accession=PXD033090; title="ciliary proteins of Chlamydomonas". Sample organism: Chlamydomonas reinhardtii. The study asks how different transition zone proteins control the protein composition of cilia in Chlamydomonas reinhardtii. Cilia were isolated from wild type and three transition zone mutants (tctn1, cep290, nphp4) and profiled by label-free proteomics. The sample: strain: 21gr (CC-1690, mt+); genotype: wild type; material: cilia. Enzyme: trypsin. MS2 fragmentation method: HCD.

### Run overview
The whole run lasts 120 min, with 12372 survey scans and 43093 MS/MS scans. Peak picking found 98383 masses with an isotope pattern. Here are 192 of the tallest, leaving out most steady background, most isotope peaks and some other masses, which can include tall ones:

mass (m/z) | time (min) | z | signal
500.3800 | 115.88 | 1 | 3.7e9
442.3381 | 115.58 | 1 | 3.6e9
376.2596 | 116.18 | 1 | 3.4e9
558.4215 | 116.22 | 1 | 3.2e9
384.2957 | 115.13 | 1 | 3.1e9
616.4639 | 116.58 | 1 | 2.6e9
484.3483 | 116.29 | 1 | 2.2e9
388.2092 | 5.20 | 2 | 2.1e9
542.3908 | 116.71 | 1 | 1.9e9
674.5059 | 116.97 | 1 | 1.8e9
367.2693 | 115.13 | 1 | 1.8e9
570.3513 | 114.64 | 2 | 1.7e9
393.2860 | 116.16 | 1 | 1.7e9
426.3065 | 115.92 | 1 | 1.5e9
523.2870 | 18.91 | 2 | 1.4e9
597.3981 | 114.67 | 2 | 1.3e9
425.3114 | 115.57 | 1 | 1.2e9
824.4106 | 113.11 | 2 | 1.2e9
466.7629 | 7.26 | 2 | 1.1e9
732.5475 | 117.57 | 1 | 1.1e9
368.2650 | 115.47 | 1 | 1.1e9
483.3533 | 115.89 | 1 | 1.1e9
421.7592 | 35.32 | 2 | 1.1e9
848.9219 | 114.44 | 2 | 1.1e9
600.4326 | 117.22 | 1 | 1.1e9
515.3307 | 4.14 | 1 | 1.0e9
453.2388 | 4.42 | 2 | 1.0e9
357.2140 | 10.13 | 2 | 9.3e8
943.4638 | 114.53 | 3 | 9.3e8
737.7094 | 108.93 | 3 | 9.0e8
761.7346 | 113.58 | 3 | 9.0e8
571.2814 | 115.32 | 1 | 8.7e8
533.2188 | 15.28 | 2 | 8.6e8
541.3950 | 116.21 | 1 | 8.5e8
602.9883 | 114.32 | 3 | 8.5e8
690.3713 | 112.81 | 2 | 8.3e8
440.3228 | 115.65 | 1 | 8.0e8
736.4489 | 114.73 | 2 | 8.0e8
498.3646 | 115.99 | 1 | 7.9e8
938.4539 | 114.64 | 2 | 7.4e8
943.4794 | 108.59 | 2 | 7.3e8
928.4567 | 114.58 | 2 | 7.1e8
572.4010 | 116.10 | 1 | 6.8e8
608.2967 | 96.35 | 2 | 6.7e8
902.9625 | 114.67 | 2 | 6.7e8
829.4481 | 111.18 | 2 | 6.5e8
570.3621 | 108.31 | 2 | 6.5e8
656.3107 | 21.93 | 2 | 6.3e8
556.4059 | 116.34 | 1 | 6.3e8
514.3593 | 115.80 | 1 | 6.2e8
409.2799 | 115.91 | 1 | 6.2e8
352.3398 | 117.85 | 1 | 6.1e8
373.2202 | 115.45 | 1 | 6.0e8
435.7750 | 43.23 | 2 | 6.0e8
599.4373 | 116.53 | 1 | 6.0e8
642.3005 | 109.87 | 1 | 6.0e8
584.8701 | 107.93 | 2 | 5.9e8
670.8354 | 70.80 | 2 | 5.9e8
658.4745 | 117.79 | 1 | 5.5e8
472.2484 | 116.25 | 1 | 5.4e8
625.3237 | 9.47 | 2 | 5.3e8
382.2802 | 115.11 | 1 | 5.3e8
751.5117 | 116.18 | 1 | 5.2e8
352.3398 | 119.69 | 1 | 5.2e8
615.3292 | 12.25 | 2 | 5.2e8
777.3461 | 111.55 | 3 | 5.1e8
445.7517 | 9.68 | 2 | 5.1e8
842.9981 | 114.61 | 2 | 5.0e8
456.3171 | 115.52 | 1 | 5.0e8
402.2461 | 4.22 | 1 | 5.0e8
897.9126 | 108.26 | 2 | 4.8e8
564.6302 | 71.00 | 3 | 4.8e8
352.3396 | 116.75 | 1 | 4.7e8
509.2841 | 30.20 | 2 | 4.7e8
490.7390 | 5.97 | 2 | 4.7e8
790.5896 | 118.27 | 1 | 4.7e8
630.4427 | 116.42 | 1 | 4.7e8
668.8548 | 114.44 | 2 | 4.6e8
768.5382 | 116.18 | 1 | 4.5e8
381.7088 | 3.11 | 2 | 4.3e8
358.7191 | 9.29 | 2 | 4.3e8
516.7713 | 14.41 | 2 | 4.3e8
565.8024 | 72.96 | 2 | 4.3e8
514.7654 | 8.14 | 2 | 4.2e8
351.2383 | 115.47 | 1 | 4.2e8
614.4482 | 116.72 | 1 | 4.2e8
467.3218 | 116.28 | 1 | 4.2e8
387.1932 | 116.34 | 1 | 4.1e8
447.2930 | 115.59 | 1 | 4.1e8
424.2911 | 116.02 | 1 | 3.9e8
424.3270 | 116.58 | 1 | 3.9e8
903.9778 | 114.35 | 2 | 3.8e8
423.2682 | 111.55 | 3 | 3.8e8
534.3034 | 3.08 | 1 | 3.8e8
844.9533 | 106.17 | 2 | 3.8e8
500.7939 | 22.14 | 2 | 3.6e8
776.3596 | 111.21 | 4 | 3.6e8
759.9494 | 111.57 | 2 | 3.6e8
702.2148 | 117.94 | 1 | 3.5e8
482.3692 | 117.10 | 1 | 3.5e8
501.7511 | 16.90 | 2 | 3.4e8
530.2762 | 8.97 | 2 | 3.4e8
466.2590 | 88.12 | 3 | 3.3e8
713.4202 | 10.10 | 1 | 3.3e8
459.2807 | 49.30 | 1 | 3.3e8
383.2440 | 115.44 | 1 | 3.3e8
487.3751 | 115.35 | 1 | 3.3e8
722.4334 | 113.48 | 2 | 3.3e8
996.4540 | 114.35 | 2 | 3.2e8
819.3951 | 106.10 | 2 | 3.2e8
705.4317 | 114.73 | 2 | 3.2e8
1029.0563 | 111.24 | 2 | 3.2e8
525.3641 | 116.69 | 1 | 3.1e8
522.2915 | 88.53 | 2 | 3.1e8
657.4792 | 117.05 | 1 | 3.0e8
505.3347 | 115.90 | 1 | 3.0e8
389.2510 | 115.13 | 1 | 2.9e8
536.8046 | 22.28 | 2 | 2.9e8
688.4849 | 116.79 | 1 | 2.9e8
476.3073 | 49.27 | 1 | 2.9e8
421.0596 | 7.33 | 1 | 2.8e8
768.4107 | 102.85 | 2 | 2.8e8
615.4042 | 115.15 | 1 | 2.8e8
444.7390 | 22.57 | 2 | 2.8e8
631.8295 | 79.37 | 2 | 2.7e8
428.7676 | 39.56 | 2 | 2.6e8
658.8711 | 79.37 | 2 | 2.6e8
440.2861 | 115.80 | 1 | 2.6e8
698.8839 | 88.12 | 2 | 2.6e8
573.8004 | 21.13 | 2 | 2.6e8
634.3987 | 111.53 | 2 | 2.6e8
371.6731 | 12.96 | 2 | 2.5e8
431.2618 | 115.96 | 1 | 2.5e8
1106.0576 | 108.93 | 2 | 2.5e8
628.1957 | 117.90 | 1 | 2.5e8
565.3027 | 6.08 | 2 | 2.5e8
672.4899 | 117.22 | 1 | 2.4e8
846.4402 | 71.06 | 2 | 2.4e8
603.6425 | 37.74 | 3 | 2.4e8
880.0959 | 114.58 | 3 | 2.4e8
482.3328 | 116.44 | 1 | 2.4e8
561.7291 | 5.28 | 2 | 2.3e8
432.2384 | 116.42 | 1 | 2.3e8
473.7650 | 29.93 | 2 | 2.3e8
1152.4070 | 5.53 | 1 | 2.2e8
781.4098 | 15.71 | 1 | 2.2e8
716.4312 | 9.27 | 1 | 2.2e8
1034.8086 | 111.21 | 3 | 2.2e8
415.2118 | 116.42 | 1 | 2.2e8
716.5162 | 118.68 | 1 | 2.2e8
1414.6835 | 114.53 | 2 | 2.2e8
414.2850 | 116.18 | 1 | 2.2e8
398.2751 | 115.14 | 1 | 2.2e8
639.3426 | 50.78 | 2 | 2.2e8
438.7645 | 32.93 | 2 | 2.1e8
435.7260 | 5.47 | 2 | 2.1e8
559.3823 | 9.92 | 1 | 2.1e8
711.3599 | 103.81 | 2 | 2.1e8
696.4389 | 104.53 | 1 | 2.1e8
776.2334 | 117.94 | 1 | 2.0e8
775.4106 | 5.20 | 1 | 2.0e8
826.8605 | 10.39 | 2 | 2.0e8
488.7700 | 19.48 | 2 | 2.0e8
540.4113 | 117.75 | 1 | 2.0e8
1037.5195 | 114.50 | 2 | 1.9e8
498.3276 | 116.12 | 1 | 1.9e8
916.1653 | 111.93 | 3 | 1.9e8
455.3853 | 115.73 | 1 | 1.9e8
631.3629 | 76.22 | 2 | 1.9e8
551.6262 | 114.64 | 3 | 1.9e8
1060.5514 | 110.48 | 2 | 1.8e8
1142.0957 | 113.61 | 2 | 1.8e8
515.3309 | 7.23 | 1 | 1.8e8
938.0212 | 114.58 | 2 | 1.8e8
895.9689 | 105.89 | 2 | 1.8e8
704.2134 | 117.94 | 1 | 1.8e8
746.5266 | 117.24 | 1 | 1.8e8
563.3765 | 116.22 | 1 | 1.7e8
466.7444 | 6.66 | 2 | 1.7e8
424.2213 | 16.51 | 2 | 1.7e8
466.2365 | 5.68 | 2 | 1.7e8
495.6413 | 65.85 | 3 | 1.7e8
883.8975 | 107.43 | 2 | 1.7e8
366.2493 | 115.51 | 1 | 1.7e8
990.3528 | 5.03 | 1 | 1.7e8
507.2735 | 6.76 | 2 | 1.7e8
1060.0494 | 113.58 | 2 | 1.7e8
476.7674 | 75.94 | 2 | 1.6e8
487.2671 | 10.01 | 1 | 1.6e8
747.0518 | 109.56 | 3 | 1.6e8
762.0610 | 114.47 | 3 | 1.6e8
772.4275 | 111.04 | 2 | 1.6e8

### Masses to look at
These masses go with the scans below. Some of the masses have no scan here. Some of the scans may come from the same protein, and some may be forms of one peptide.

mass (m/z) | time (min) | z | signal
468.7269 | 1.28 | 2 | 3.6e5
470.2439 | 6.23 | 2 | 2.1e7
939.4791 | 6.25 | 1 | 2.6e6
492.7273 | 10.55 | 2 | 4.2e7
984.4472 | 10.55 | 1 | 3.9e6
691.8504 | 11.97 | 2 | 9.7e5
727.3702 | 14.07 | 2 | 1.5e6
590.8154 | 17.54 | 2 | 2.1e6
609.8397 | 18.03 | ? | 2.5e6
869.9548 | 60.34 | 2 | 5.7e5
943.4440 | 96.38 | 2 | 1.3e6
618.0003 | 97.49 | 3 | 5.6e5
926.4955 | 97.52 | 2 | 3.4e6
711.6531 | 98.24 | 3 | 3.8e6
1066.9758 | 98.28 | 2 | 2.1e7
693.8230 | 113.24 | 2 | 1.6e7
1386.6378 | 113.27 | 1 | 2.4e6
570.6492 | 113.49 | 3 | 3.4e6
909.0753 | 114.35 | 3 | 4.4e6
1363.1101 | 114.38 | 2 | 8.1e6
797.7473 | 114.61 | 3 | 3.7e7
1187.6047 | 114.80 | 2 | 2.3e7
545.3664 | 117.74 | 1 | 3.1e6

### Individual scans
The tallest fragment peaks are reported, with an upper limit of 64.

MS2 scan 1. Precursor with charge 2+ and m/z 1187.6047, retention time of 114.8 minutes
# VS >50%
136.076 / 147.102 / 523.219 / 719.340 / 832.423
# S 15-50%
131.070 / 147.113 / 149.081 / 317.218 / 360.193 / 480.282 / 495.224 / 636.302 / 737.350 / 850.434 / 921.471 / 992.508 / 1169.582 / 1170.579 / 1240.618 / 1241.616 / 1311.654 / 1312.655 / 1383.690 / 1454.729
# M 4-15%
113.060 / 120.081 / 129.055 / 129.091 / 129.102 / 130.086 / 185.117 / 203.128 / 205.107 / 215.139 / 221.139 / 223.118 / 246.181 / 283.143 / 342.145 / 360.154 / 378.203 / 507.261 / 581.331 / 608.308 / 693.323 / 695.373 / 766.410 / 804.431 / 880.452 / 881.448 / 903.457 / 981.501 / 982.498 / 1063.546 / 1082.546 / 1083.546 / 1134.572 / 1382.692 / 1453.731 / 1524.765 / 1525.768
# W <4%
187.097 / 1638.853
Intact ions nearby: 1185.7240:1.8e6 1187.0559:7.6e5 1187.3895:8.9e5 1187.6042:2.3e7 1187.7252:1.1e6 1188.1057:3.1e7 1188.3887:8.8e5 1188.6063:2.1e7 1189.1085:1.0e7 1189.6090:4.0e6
Possible sequences:
1. (pyro)-QTFYLTLAAAAASTTNANTYAVK | 0.99
Source protein: Uncharacterized protein (CHLRE_09g392867v5, A0A2K3DCH9)
Annotation: 719.340 = b6-H2O | 136.076 = Imm-Y | 523.219 = b4 | 832.423 = b7-H2O | 737.350 = b6 | 921.471 = b8 | 636.302 = b5 | 495.224 = a4 | 1170.579 = y11 13C | 1241.616 = y12 13C | 1312.655 = y13 13C | 317.218 = y3 | 1169.582 = y11 | 147.113 = y1 | 1240.618 = y12 | 360.193 = int. YLT-H2O | 992.508 = b9 | 1383.690 = y14 13C | 1311.654 = y13 | 1454.729 = y15 13C | 480.282 = y4 | 850.434 = b7 | 360.154 = b3 | 1525.768 = y16 13C | 581.331 = y5 | 246.181 = y2 | 1382.692 = y14 | 695.373 = y6 | 1083.546 = y10 13C | 766.410 = y7 | 982.498 = y9 13C | 342.145 = b3-H2O | 215.139 = int. LT | 1453.731 = y15 | 1082.546 = y10 | 1063.546 = b10 | 981.501 = y9 | 130.086 = y1-NH3 | 880.452 = y8 | 120.081 = Imm-F | 1524.765 = y16 | 129.102 = y1-H2O | 378.203 = int. YLT | 903.457 = b8-H2O | 608.308 = a5

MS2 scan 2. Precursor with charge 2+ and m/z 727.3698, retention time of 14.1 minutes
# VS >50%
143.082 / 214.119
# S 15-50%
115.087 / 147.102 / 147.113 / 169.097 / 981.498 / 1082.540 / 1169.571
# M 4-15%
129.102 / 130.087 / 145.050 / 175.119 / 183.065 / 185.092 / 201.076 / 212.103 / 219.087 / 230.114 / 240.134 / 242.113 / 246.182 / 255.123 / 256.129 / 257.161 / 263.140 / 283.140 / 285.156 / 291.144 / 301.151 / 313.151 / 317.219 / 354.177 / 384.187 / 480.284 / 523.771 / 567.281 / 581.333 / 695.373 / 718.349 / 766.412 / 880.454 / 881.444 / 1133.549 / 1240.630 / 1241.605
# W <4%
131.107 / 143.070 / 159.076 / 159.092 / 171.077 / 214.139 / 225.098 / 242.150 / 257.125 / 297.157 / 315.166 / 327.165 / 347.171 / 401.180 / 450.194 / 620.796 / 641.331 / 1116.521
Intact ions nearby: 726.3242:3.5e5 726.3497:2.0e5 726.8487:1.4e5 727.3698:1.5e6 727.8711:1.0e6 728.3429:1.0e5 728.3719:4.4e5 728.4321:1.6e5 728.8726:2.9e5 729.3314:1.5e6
Relative to scan 1, this peptide measures about 920.47 Da lighter. Shared peaks include scan 1's y5, y6, y7, y8, y9, y10, y11 and y12. Moved by the same mass: scan 1's b10 to 143.082 (b2 here).
Possible sequences:
1. AAAASTTNANTYAVK | 0.99
Source protein: Uncharacterized protein (CHLRE_09g392867v5, A0A2K3DCH9)
Annotation: 214.119 = b3 | 143.082 = b2 | 115.087 = a2 | 1169.571 = y11 | 981.498 = y9 | 1082.540 = y10 | 147.113 = y1 | 880.454 = y8 | 285.156 = b4 | 257.161 = a4 | 766.412 = y7 | 317.219 = y3 | 480.284 = y4 | 230.114 = int. AAS | 695.373 = y6 | 212.103 = int. AAS-H2O | 581.333 = y5 | 1240.630 = y12 | 130.087 = y1-NH3 | 301.151 = int. AAAS | 246.182 = y2 | 129.102 = y1-H2O | 354.177 = b5-H2O | 401.180 = int. TNAN | 159.076 = int. AS

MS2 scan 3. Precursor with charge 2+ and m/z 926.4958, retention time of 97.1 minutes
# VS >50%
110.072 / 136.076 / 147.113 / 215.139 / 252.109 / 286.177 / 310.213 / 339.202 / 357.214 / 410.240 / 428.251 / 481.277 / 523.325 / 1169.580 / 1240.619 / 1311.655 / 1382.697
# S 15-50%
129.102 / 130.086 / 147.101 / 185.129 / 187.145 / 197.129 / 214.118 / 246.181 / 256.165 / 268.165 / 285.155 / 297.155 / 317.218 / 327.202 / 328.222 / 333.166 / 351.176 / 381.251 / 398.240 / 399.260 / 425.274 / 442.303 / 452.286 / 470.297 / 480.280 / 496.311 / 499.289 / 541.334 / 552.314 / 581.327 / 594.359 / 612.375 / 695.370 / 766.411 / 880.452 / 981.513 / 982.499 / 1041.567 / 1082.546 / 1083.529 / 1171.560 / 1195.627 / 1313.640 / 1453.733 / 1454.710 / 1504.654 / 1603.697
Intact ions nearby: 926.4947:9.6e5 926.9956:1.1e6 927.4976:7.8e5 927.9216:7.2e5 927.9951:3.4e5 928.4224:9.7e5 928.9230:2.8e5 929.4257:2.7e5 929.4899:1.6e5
Relative to scan 2, the neutral mass is about 398.25 Da heavier. Recurring here: that scan's y4, y5, y6, y7, y8, y10, y11 and y12. Moved by the same mass: scan 2's b2 to 541.334 (b6 here), b3 to 612.375 (b7 here).
Possible sequences:
1. LTLAAAAASTTNANTYAVK | 0.99
Source protein: Uncharacterized protein (CHLRE_09g392867v5, A0A2K3DCH9)
Annotation: 310.213 = b3-H2O | 1169.580 = y11 | 1240.619 = y12 | 1311.655 = y13 | 357.214 = int. TLAA | 136.076 = Imm-Y | 286.177 = int. TLA | 215.139 = b2 | 147.113 = y1 | 1382.697 = y14 | 523.325 = b6-H2O | 197.129 = b2-H2O | 246.181 = y2 | 1082.546 = y10 | 256.165 = int. LAA | 214.118 = int. AAA | 399.260 = b4 | 452.286 = b5-H2O | 1453.733 = y15 | 268.165 = int. TLA-H2O | 695.370 = y6 | 327.202 = int. LAAA | 480.280 = y4 | 470.297 = b5 | 541.334 = b6 | 317.218 = y3 | 130.086 = y1-NH3 | 129.102 = y1-H2O | 185.129 = int. LA | 285.155 = int. AAAA | 766.411 = y7 | 880.452 = y8 | 612.375 = b7 | 594.359 = b7-H2O | 581.327 = y5 | 187.145 = a2 | 328.222 = b3 | 442.303 = a5 | 381.251 = b4-H2O

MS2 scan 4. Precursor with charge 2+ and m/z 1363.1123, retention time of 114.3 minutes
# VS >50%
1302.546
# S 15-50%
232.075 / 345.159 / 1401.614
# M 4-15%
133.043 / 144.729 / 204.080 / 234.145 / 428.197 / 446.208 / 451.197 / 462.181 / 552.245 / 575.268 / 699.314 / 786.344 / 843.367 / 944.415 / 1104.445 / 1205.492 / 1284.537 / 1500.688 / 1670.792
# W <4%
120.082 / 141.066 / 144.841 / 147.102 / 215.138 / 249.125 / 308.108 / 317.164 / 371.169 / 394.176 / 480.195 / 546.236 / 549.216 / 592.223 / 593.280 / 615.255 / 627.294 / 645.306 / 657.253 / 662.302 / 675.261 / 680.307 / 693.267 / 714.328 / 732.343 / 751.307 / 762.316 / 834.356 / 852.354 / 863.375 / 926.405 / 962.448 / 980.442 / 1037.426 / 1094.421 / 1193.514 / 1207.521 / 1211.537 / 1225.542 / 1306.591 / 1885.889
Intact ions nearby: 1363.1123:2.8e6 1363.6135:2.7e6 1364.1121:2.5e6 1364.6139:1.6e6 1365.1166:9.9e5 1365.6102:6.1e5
Possible sequences:
1. C(cam)AITFSC(cam)GGTGLVVPTC(cam)TGSFTGC(cam)SK | 0.99
Source protein: Uncharacterized protein (CHLRE_09g392867v5, A0A2K3DCH9)
Annotation: 1302.546 = y12 | 1401.614 = y13 | 232.075 = b2 | 345.159 = b3 | 552.245 = y5 | 451.197 = y4 | 843.367 = y8 | 428.197 = b4-H2O | 944.415 = y9 | 1284.537 = y12-H2O | 699.314 = y6 | 1104.445 = y10 | 204.080 = a2 | 1500.688 = y14 | 446.208 = b4 | 786.344 = y7 | 575.268 = b5-H2O | 234.145 = y2 | 1670.792 = y16 | 1205.492 = y11 | 133.043 = a1 | 317.164 = a3 | 394.176 = y3 | 1207.521 = b12-H2O | 1306.591 = b13-H2O | 1225.542 = b12 | 593.280 = b5 | 662.302 = b6-H2O | 1885.889 = y19 | 680.307 = b6 | 215.138 = int. IT | 1037.426 = b10-H2O | 120.082 = Imm-F | 926.405 = y9-H2O | 249.125 = int. TF

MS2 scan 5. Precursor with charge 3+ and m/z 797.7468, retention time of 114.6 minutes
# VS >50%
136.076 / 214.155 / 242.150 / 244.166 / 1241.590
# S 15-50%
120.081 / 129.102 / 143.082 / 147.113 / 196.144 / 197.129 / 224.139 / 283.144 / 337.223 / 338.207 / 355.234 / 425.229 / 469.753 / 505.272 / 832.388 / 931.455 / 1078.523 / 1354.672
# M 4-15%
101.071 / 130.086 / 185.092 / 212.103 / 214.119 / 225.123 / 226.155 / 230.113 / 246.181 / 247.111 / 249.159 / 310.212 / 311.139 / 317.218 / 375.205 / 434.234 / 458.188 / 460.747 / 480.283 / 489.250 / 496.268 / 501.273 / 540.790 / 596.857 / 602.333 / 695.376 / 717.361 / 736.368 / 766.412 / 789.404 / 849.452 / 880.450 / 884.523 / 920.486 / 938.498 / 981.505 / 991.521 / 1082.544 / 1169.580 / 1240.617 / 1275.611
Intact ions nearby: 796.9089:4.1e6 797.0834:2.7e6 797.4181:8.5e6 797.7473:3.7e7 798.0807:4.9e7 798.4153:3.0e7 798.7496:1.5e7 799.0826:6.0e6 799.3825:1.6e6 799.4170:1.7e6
Relative to scan 1, the neutral mass is about 17.02 Da heavier. Recurring here: that scan's y4, y6, y7, y8, y9, y10, y11 and y12. Moved by the same mass: scan 1's b8 to 938.498.
Possible sequences:
1. QTFYLTLAAAAASTTNANTYAVK | 0.99
Source protein: Uncharacterized protein (CHLRE_09g392867v5, A0A2K3DCH9)
Annotation: 136.076 = Imm-Y | 120.081 = Imm-F | 147.113 = y1 | 129.102 = y1-H2O | 317.218 = y3 | 101.071 = a1 | 981.505 = y9 | 1169.580 = y11 | 736.368 = b6-H2O | 880.450 = y8 | 130.086 = y1-NH3 | 214.119 = int. AAA | 230.113 = b2 | 695.376 = y6 | 246.181 = y2 | 766.412 = y7 | 849.452 = b7-H2O | 212.103 = b2-H2O | 480.283 = y4 | 920.486 = b8-H2O | 991.521 = b9-H2O | 1082.544 = y10 | 938.498 = b8 | 1240.617 = y12

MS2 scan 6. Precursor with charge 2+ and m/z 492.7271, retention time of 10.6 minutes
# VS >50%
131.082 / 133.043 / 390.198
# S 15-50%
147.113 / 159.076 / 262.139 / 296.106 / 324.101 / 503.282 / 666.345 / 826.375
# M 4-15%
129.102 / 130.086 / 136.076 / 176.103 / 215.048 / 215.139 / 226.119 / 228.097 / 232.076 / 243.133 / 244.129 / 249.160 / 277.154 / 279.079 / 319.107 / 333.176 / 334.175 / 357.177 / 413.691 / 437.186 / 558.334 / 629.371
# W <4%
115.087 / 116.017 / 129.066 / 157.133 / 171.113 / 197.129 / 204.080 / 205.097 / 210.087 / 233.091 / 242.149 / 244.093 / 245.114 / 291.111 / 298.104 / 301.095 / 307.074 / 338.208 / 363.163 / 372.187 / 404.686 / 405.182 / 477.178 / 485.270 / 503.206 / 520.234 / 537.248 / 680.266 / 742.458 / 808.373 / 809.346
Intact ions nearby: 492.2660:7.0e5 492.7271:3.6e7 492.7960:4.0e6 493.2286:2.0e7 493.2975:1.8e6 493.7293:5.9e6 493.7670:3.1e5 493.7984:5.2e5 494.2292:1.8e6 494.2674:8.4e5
Possible sequences:
1. SAC(cam)YLGADK | 0.99
Source protein: Uncharacterized protein (CHLRE_09g392867v5, A0A2K3DCH9)
Annotation: 131.082 = a2 | 133.043 = Imm-C(cam) | 390.198 = y4 | 503.282 = y5 | 666.345 = y6 | 159.076 = b2 | 296.106 = int. C(cam)Y-CO | 262.139 = y2 | 826.375 = y7 | 324.101 = int. C(cam)Y | 147.113 = y1 | 319.107 = b3 | 129.102 = y1-H2O | 333.176 = y3 | 136.076 = Imm-Y | 437.186 = int. C(cam)YL | 249.160 = int. YL-CO | 130.086 = y1-NH3 | 357.177 = int. LGAD | 334.175 = int. YLG | 232.076 = int. AC(cam) | 413.691 = y7^2+ | 244.129 = y2-H2O | 277.154 = int. YL | 404.686 = y7-H2O^2+ | 809.346 = y7-NH3 | 171.113 = int. LG | 204.080 = int. AC(cam)-CO | 291.111 = a3 | 242.149 = int. LGA | 405.182 = y7-NH3^2+ | 485.270 = y5-H2O | 372.187 = y4-H2O | 129.066 = int. GA | 301.095 = b3-H2O | 244.093 = int. GAD | 245.114 = y2-NH3

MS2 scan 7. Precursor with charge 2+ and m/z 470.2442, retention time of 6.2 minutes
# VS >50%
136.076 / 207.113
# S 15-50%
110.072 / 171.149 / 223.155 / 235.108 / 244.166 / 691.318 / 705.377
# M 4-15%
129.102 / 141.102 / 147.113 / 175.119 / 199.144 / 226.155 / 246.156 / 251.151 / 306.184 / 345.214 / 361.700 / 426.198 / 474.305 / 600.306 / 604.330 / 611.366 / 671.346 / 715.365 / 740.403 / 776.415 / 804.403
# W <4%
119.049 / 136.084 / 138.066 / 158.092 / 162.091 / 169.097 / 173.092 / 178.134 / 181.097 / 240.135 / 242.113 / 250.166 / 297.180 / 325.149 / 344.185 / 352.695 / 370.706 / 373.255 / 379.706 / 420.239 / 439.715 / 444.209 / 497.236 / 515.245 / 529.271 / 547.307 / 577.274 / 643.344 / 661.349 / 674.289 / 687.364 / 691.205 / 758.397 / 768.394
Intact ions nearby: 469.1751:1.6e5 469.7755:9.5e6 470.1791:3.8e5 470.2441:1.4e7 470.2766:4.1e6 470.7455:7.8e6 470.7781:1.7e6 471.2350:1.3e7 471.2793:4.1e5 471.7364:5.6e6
Possible sequences:
1. YATGTTTPK | 0.99
Source protein: Uncharacterized protein (CHLRE_09g392867v5, A0A2K3DCH9)
Annotation: 136.076 = Imm-Y | 207.113 = a2 | 244.166 = y2 | 705.377 = y7 | 235.108 = b2 | 604.330 = y6 | 776.415 = y8 | 345.214 = y3 | 147.113 = y1 | 129.102 = y1-H2O | 226.155 = y2-H2O | 379.706 = y8-H2O^2+ | 758.397 = y8-H2O | 547.307 = y5 | 344.185 = y7-H2O^2+ | 687.364 = y7-H2O | 173.092 = int. AT

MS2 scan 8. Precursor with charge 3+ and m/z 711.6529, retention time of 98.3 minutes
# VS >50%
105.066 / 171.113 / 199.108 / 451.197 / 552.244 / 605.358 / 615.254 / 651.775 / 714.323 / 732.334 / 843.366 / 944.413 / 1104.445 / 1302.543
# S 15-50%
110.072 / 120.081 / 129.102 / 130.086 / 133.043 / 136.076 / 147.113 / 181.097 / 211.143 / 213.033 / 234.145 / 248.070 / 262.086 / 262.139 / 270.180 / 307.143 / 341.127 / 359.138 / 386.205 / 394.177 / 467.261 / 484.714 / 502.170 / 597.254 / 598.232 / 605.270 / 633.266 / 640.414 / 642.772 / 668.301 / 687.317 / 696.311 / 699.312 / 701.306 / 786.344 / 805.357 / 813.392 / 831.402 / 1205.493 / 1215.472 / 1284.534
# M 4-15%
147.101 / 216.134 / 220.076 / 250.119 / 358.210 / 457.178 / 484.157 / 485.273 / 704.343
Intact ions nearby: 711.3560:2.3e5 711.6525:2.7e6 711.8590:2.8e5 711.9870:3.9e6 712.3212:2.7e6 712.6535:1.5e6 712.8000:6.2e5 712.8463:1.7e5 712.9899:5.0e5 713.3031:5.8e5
Relative to scan 4, the neutral mass is about 592.27 Da lighter. Recurring here: that scan's y5, y6, y7, y8, y9, y10, y11 and y12. Shifted by that mass: that scan's b12 to 633.266 (b7 here).
Possible sequences:
1. SC(cam)GGTGLVVPTC(cam)TGSFTGC(cam)SK | 0.99
Source protein: Uncharacterized protein (CHLRE_09g392867v5, A0A2K3DCH9)
Annotation: 1302.543 = y12 | 651.775 = y12^2+ | 615.254 = b7-H2O | 843.366 = y8 | 171.113 = int. GL | 714.323 = b8-H2O | 199.108 = int. PT | 944.413 = y9 | 552.244 = y5 | 1104.445 = y10 | 451.197 = y4 | 732.334 = b8 | 133.043 = Imm-C(cam) | 633.266 = b7 | 699.312 = y6 | 786.344 = y7 | 341.127 = int. PTC(cam)-H2O | 248.070 = b2 | 1205.493 = y11 | 129.102 = y1-H2O | 502.170 = b6-H2O | 1284.534 = y12-H2O | 234.145 = y2 | 147.113 = y1 | 120.081 = Imm-F | 813.392 = b9-H2O | 394.177 = y3 | 130.086 = y1-NH3 | 270.180 = int. GLV | 605.270 = a7 | 359.138 = int. PTC(cam) | 262.086 = int. TC(cam) | 181.097 = int. PT-H2O | 642.772 = y12-H2O^2+ | 831.402 = b9 | 701.306 = y13^2+ | 704.343 = a8 | 220.076 = a2 | 216.134 = y2-H2O

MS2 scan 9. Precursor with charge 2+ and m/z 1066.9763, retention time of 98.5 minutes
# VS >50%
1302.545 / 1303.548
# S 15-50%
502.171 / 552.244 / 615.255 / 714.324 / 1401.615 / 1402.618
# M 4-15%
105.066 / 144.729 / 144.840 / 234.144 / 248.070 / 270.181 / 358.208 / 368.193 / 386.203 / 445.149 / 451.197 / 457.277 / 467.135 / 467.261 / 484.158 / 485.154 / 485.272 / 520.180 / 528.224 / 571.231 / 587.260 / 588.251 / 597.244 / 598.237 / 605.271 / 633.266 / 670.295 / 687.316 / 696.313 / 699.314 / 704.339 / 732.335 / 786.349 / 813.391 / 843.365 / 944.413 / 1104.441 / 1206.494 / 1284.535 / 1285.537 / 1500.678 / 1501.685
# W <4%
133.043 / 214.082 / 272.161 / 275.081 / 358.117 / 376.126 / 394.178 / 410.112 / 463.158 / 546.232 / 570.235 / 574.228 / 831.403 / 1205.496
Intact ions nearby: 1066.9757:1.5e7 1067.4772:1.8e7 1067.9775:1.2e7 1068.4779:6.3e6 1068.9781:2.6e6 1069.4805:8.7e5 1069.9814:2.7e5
The same neutral mass as scan 8, at another charge and at about the same time. The peaks in common include scan 8's y5, y6, y7, y8, y9, y10, y11 and y12.
Possible sequences:
1. SC(cam)GGTGLVVPTC(cam)TGSFTGC(cam)SK | 0.99
Source protein: Uncharacterized protein (CHLRE_09g392867v5, A0A2K3DCH9)
Annotation: 1303.548 = y12 13C | 1302.545 = y12 | 1402.618 = y13 13C | 615.255 = b7-H2O | 714.324 = b8-H2O | 1401.615 = y13 | 552.244 = y5 | 502.171 = b6-H2O | 451.197 = y4 | 732.335 = b8 | 843.365 = y8 | 633.266 = b7 | 605.271 = a7 | 1285.537 = y12-H2O 13C | 699.314 = y6 | 248.070 = b2 | 813.391 = b9-H2O | 1284.535 = y12-H2O | 445.149 = b5-H2O | 944.413 = y9 | 786.349 = y7 | 1500.678 = y14 | 704.339 = a8 | 1104.441 = y10 | 270.181 = int. GLV | 234.144 = y2 | 520.180 = b6 | 1206.494 = y11 13C | 1205.496 = y11 | 272.161 = int. TGL | 831.403 = b9 | 463.158 = b5 | 394.178 = y3 | 275.081 = int. C(cam)GG | 133.043 = Imm-C(cam) | 376.126 = int. C(cam)GGT

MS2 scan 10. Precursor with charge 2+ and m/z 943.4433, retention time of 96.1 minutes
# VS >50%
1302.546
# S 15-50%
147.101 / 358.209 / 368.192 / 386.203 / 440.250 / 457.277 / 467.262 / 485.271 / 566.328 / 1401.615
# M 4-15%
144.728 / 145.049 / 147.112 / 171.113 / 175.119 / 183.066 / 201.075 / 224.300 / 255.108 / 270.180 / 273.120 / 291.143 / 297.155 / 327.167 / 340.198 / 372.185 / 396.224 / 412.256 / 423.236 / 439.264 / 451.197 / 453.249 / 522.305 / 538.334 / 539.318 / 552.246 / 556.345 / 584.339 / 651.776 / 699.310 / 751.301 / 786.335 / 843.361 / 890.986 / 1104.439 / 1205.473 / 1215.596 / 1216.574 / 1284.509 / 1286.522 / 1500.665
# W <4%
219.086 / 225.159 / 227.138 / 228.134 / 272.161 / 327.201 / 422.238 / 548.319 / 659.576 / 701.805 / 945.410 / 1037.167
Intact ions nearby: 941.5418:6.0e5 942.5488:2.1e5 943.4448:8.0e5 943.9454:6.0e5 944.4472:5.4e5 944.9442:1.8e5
Against scan 8, the neutral mass is about 247.06 Da lighter. The peaks in common include scan 8's y5, y6, y7, y8, y10, y11, y12 and y12^2+. Moved by the same mass: scan 8's b7 to 386.203 (b5 here), b8 to 485.271 (b6 here), b9 to 584.339 (b7 here).
Possible sequences:
1. GGTGLVVPTC(cam)TGSFTGC(cam)SK | 0.99
Source protein: Uncharacterized protein (CHLRE_09g392867v5, A0A2K3DCH9)
Annotation: 1302.546 = y12 | 467.262 = b6-H2O | 457.277 = a6 | 1401.615 = y13 | 485.271 = b6 | 386.203 = b5 | 368.192 = b5-H2O | 358.209 = a5 | 566.328 = b7-H2O | 552.246 = y5 | 270.180 = int. GLV | 255.108 = b4-H2O | 273.120 = b4 | 843.361 = y8 | 651.776 = y12^2+ | 556.345 = a7 | 699.310 = y6 | 1104.439 = y10 | 451.197 = y4 | 1500.665 = y14 | 1205.473 = y11 | 786.335 = y7 | 171.113 = int. GL | 584.339 = b7 | 147.112 = y1 | 272.161 = int. TGL

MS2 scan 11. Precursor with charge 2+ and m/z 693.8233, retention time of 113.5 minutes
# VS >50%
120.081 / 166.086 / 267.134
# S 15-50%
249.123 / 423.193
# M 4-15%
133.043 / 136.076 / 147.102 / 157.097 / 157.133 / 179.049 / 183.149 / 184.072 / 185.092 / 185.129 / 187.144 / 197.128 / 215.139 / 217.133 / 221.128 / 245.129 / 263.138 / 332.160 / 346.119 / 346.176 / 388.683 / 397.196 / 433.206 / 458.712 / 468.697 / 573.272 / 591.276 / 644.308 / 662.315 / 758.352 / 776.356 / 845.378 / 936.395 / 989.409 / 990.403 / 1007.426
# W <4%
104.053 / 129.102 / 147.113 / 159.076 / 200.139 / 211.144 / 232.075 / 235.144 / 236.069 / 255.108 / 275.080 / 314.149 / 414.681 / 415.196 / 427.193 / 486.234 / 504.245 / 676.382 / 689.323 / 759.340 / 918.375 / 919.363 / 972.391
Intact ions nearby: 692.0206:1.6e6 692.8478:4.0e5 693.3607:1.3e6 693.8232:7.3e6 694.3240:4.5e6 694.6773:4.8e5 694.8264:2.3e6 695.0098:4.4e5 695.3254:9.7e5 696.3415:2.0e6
Possible sequences:
1. SPFTGTANC(cam)AITF | 0.99
Source protein: Uncharacterized protein (CHLRE_09g392867v5, A0A2K3DCH9)
Annotation: 267.134 = y2 | 166.086 = y1 | 120.081 = Imm-F | 249.123 = y2-H2O | 185.092 = b2 | 215.139 = int. IT | 133.043 = Imm-C(cam) | 157.097 = a2 | 1007.426 = b10 | 776.356 = b8 | 332.160 = b3 | 662.315 = b7 | 990.403 = b10-NH3 | 644.308 = b7-H2O | 157.133 = int. AI-CO | 989.409 = b10-H2O | 187.144 = int. IT-CO | 936.395 = b9 | 433.206 = b4 | 346.119 = int. ANC(cam) | 217.133 = int. PF-CO | 758.352 = b8-H2O | 346.176 = int. PFT | 185.129 = int. AI | 591.276 = b6 | 245.129 = int. PF | 573.272 = b6-H2O | 197.128 = int. IT-H2O | 159.076 = int. TG | 415.196 = b4-H2O | 314.149 = b3-H2O | 275.080 = int. NC(cam) | 232.075 = int. C(cam)A | 919.363 = b9-NH3 | 918.375 = b9-H2O | 504.245 = int. PFTGT

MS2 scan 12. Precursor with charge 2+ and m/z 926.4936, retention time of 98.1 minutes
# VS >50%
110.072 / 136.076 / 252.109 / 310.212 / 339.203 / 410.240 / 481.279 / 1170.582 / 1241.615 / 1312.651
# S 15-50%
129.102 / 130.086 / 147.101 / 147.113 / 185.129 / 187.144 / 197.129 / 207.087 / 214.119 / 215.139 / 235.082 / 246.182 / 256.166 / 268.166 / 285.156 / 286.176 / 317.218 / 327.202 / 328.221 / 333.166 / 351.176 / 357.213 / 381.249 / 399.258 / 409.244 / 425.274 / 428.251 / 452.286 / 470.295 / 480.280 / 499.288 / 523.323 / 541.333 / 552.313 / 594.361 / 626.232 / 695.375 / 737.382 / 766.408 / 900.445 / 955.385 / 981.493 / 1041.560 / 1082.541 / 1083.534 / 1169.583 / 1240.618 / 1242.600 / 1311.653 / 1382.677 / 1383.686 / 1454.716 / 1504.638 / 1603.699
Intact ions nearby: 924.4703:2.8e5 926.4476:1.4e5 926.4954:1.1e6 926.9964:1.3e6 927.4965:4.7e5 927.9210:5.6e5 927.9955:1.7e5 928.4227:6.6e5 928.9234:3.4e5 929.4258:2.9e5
Same precursor as scan 3. Recurring here: scan 3's y4, y6, y7, y10, y11, y12, y13 and y14.
Possible sequences:
1. LTLAAAAASTTNANTYAVK | 0.99
Source protein: Uncharacterized protein (CHLRE_09g392867v5, A0A2K3DCH9)
Annotation: 310.212 = b3-H2O | 1241.615 = y12 13C | 136.076 = Imm-Y | 1312.651 = y13 13C | 357.213 = int. TLAA | 286.176 = int. TLA | 147.113 = y1 | 1240.618 = y12 | 215.139 = b2 | 1169.583 = y11 | 214.119 = int. AAA | 246.182 = y2 | 1311.653 = y13 | 523.323 = b6-H2O | 268.166 = int. TLA-H2O | 256.166 = int. LAA | 197.129 = b2-H2O | 452.286 = b5-H2O | 480.280 = y4 | 317.218 = y3 | 541.333 = b6 | 285.156 = int. AAAA | 399.258 = b4 | 695.375 = y6 | 129.102 = y1-H2O | 470.295 = b5 | 981.493 = y9 | 1382.677 = y14 | 130.086 = y1-NH3 | 187.144 = a2 | 1082.541 = y10 | 327.202 = int. LAAA | 381.249 = b4-H2O | 766.408 = y7 | 594.361 = b7-H2O | 328.221 = b3

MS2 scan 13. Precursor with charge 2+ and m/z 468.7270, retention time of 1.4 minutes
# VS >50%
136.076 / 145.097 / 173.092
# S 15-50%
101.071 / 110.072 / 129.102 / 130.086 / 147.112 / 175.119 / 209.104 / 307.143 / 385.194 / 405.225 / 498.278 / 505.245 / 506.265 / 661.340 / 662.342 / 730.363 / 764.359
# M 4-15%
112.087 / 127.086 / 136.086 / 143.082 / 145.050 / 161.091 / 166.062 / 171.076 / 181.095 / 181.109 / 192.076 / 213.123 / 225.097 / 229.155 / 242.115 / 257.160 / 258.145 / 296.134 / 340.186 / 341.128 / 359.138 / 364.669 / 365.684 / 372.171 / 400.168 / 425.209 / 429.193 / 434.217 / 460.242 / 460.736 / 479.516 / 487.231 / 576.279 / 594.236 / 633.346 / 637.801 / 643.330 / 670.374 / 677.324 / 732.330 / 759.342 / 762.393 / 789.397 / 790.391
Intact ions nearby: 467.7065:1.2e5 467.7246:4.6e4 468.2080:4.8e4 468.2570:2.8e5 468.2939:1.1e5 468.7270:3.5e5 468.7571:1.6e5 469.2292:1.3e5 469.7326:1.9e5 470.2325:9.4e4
Possible sequences:
1. TASTAPTC(cam)K | 0.99
Source protein: Uncharacterized protein (CHLRE_09g392867v5, A0A2K3DCH9)
Annotation: 145.097 = a2 | 173.092 = b2 | 505.245 = y4 | 129.102 = y1-H2O | 307.143 = y2 | 147.112 = y1 | 764.359 = y7 | 130.086 = y1-NH3 | 576.279 = y5 | 487.231 = y4-H2O | 677.324 = y6 | 359.138 = int. PTC(cam) | 242.115 = b3-H2O | 341.128 = int. PTC(cam)-H2O

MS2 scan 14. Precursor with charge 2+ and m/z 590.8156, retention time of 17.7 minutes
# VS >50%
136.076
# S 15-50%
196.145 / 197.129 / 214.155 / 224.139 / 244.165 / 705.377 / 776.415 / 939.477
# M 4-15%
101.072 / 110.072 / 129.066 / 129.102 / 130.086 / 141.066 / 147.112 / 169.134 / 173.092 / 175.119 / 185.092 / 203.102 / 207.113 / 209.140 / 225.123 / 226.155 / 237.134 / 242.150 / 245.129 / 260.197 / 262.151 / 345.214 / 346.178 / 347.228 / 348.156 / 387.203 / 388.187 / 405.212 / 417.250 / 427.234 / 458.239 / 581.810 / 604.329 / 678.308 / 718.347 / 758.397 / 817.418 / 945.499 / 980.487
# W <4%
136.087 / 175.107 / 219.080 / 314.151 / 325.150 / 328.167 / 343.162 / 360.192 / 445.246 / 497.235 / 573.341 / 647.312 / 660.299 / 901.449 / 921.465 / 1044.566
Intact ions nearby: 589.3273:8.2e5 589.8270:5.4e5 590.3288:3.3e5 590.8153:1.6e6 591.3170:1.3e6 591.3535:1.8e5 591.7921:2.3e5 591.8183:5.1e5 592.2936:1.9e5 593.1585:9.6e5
Compared with scan 7, the neutral mass is about 241.14 Da heavier. Recurring here: scan 7's y1, y2, y3, y6, y7 and y8.
Possible sequences:
1. QLYATGTTTPK | 0.99
Source protein: Uncharacterized protein (CHLRE_09g392867v5, A0A2K3DCH9)
Annotation: 136.076 = Imm-Y | 244.165 = y2 | 214.155 = a2 | 705.377 = y7 | 939.477 = y9 | 224.139 = b2-H2O | 776.415 = y8 | 388.187 = b3-NH3 | 604.329 = y6 | 129.102 = y1-H2O | 147.112 = y1 | 242.150 = b2 | 130.086 = y1-NH3 | 226.155 = y2-H2O | 581.810 = prec-H2O^2+ | 345.214 = y3 | 101.072 = a1 | 387.203 = b3-H2O | 225.123 = b2-NH3 | 173.092 = int. AT | 185.092 = int. TT-H2O | 405.212 = b3 | 758.397 = y8-H2O | 458.239 = b4-H2O | 203.102 = int. TT | 921.465 = y9-H2O | 175.107 = int. TT-CO

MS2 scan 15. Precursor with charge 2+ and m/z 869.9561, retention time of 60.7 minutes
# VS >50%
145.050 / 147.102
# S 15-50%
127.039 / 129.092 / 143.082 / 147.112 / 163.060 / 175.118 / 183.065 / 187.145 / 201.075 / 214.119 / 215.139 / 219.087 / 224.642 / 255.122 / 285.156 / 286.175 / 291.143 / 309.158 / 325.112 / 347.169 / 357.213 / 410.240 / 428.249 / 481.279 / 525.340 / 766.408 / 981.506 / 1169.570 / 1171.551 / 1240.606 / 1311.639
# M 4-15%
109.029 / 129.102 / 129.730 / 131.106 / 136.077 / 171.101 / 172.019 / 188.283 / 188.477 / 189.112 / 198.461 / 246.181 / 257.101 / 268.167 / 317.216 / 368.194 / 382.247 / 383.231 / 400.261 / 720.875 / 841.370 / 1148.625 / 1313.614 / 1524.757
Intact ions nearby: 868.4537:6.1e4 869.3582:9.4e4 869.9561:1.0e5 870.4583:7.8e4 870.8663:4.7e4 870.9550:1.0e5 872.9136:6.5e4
Compared with scan 12, the neutral mass is about 113.08 Da lighter. Shared peaks include scan 12's y1, y2, y3, y7, y9, y11, y12 and y13. Shifted by that mass: that scan's b4 to 286.175 (b3 here), b5 to 357.213 (b4 here), b6 to 428.249 (b5 here).
Possible sequences:
1. TLAAAAASTTNANTYAVK | 0.99
Source protein: Uncharacterized protein (CHLRE_09g392867v5, A0A2K3DCH9)
Annotation: 187.145 = a2 | 286.175 = b3 | 215.139 = b2 | 214.119 = int. AAA | 1240.606 = y12 | 1169.570 = y11 | 410.240 = b5-H2O | 481.279 = b6-H2O | 357.213 = b4 | 428.249 = b5 | 147.112 = y1 | 1311.639 = y13 | 285.156 = int. AAAA | 981.506 = y9 | 766.408 = y7 | 268.167 = b3-H2O | 136.077 = Imm-Y | 1524.757 = y16 | 246.181 = y2 | 129.102 = y1-H2O | 317.216 = y3

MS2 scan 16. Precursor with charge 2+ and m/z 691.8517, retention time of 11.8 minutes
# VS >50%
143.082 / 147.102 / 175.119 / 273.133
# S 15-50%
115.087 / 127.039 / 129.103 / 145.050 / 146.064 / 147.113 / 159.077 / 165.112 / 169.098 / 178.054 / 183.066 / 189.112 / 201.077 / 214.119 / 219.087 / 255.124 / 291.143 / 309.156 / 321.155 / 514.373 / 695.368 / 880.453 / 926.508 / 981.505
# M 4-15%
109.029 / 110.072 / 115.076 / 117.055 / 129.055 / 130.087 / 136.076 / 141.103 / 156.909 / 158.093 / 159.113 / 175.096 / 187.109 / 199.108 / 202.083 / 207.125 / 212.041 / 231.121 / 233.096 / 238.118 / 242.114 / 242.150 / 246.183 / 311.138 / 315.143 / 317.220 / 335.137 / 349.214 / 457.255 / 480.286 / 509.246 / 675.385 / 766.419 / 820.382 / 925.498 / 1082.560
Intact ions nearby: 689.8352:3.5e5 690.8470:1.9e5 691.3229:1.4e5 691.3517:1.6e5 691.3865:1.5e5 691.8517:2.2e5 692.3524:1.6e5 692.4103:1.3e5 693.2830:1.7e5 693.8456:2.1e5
Relative to scan 2, the neutral mass is about 71.04 Da lighter. The peaks in common include that scan's y2, y3, y4, y6, y7, y8, y9 and y10.
Possible sequences:
1. AAASTTNANTYAVK | 0.99
Source protein: Uncharacterized protein (CHLRE_09g392867v5, A0A2K3DCH9)
Annotation: 143.082 = b2 | 115.087 = a2 | 214.119 = b3 | 880.453 = y8 | 147.113 = y1 | 981.505 = y9 | 129.103 = y1-H2O | 695.368 = y6 | 136.076 = Imm-Y | 246.183 = y2 | 317.220 = y3 | 1082.560 = y10 | 766.419 = y7 | 480.286 = y4 | 130.087 = y1-NH3

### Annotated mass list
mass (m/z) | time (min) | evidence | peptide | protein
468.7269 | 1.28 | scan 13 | TASTAPTC(cam)K | Uncharacterized protein (A0A2K3DCH9)
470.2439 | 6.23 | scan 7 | YATGTTTPK | Uncharacterized protein (A0A2K3DCH9)
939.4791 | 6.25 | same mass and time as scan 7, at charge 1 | YATGTTTPK | Uncharacterized protein (A0A2K3DCH9)
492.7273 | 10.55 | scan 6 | SAC(cam)YLGADK | Uncharacterized protein (A0A2K3DCH9)
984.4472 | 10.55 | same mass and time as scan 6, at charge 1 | SAC(cam)YLGADK | Uncharacterized protein (A0A2K3DCH9)
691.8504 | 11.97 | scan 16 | AAASTTNANTYAVK | Uncharacterized protein (A0A2K3DCH9)
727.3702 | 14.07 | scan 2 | AAAASTTNANTYAVK | Uncharacterized protein (A0A2K3DCH9)
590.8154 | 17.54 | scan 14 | QLYATGTTTPK | Uncharacterized protein (A0A2K3DCH9)
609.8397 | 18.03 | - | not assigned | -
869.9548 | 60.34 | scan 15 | TLAAAAASTTNANTYAVK | Uncharacterized protein (A0A2K3DCH9)
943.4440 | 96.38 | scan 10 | GGTGLVVPTC(cam)TGSFTGC(cam)SK | Uncharacterized protein (A0A2K3DCH9)
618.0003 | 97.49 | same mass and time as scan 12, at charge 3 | LTLAAAAASTTNANTYAVK | Uncharacterized protein (A0A2K3DCH9)
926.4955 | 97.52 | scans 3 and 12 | LTLAAAAASTTNANTYAVK | Uncharacterized protein (A0A2K3DCH9)
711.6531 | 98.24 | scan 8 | SC(cam)GGTGLVVPTC(cam)TGSFTGC(cam)SK | Uncharacterized protein (A0A2K3DCH9)
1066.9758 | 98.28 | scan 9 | SC(cam)GGTGLVVPTC(cam)TGSFTGC(cam)SK | Uncharacterized protein (A0A2K3DCH9)
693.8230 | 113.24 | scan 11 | SPFTGTANC(cam)AITF | Uncharacterized protein (A0A2K3DCH9)
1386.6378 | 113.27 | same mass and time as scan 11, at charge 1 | SPFTGTANC(cam)AITF | Uncharacterized protein (A0A2K3DCH9)
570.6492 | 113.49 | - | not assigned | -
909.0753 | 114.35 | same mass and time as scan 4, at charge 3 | C(cam)AITFSC(cam)GGTGLVVPTC(cam)TGSFTGC(cam)SK | Uncharacterized protein (A0A2K3DCH9)
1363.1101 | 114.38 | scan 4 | C(cam)AITFSC(cam)GGTGLVVPTC(cam)TGSFTGC(cam)SK | Uncharacterized protein (A0A2K3DCH9)
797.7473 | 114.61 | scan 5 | QTFYLTLAAAAASTTNANTYAVK | Uncharacterized protein (A0A2K3DCH9)
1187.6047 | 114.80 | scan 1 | (pyro)-QTFYLTLAAAAASTTNANTYAVK | Uncharacterized protein (A0A2K3DCH9)
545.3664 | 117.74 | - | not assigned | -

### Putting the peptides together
- Scans 1, 2, 3, 4, 5, 6, 7, 8, 9, 10, 11, 12, 13, 14, 15 and 16: 13 peptides of Uncharacterized protein (CHLRE_09g392867v5, A0A2K3DCH9). These scans cover residues 2101-2143, 2279-2289 and 2295-2326 of its 4389 residues.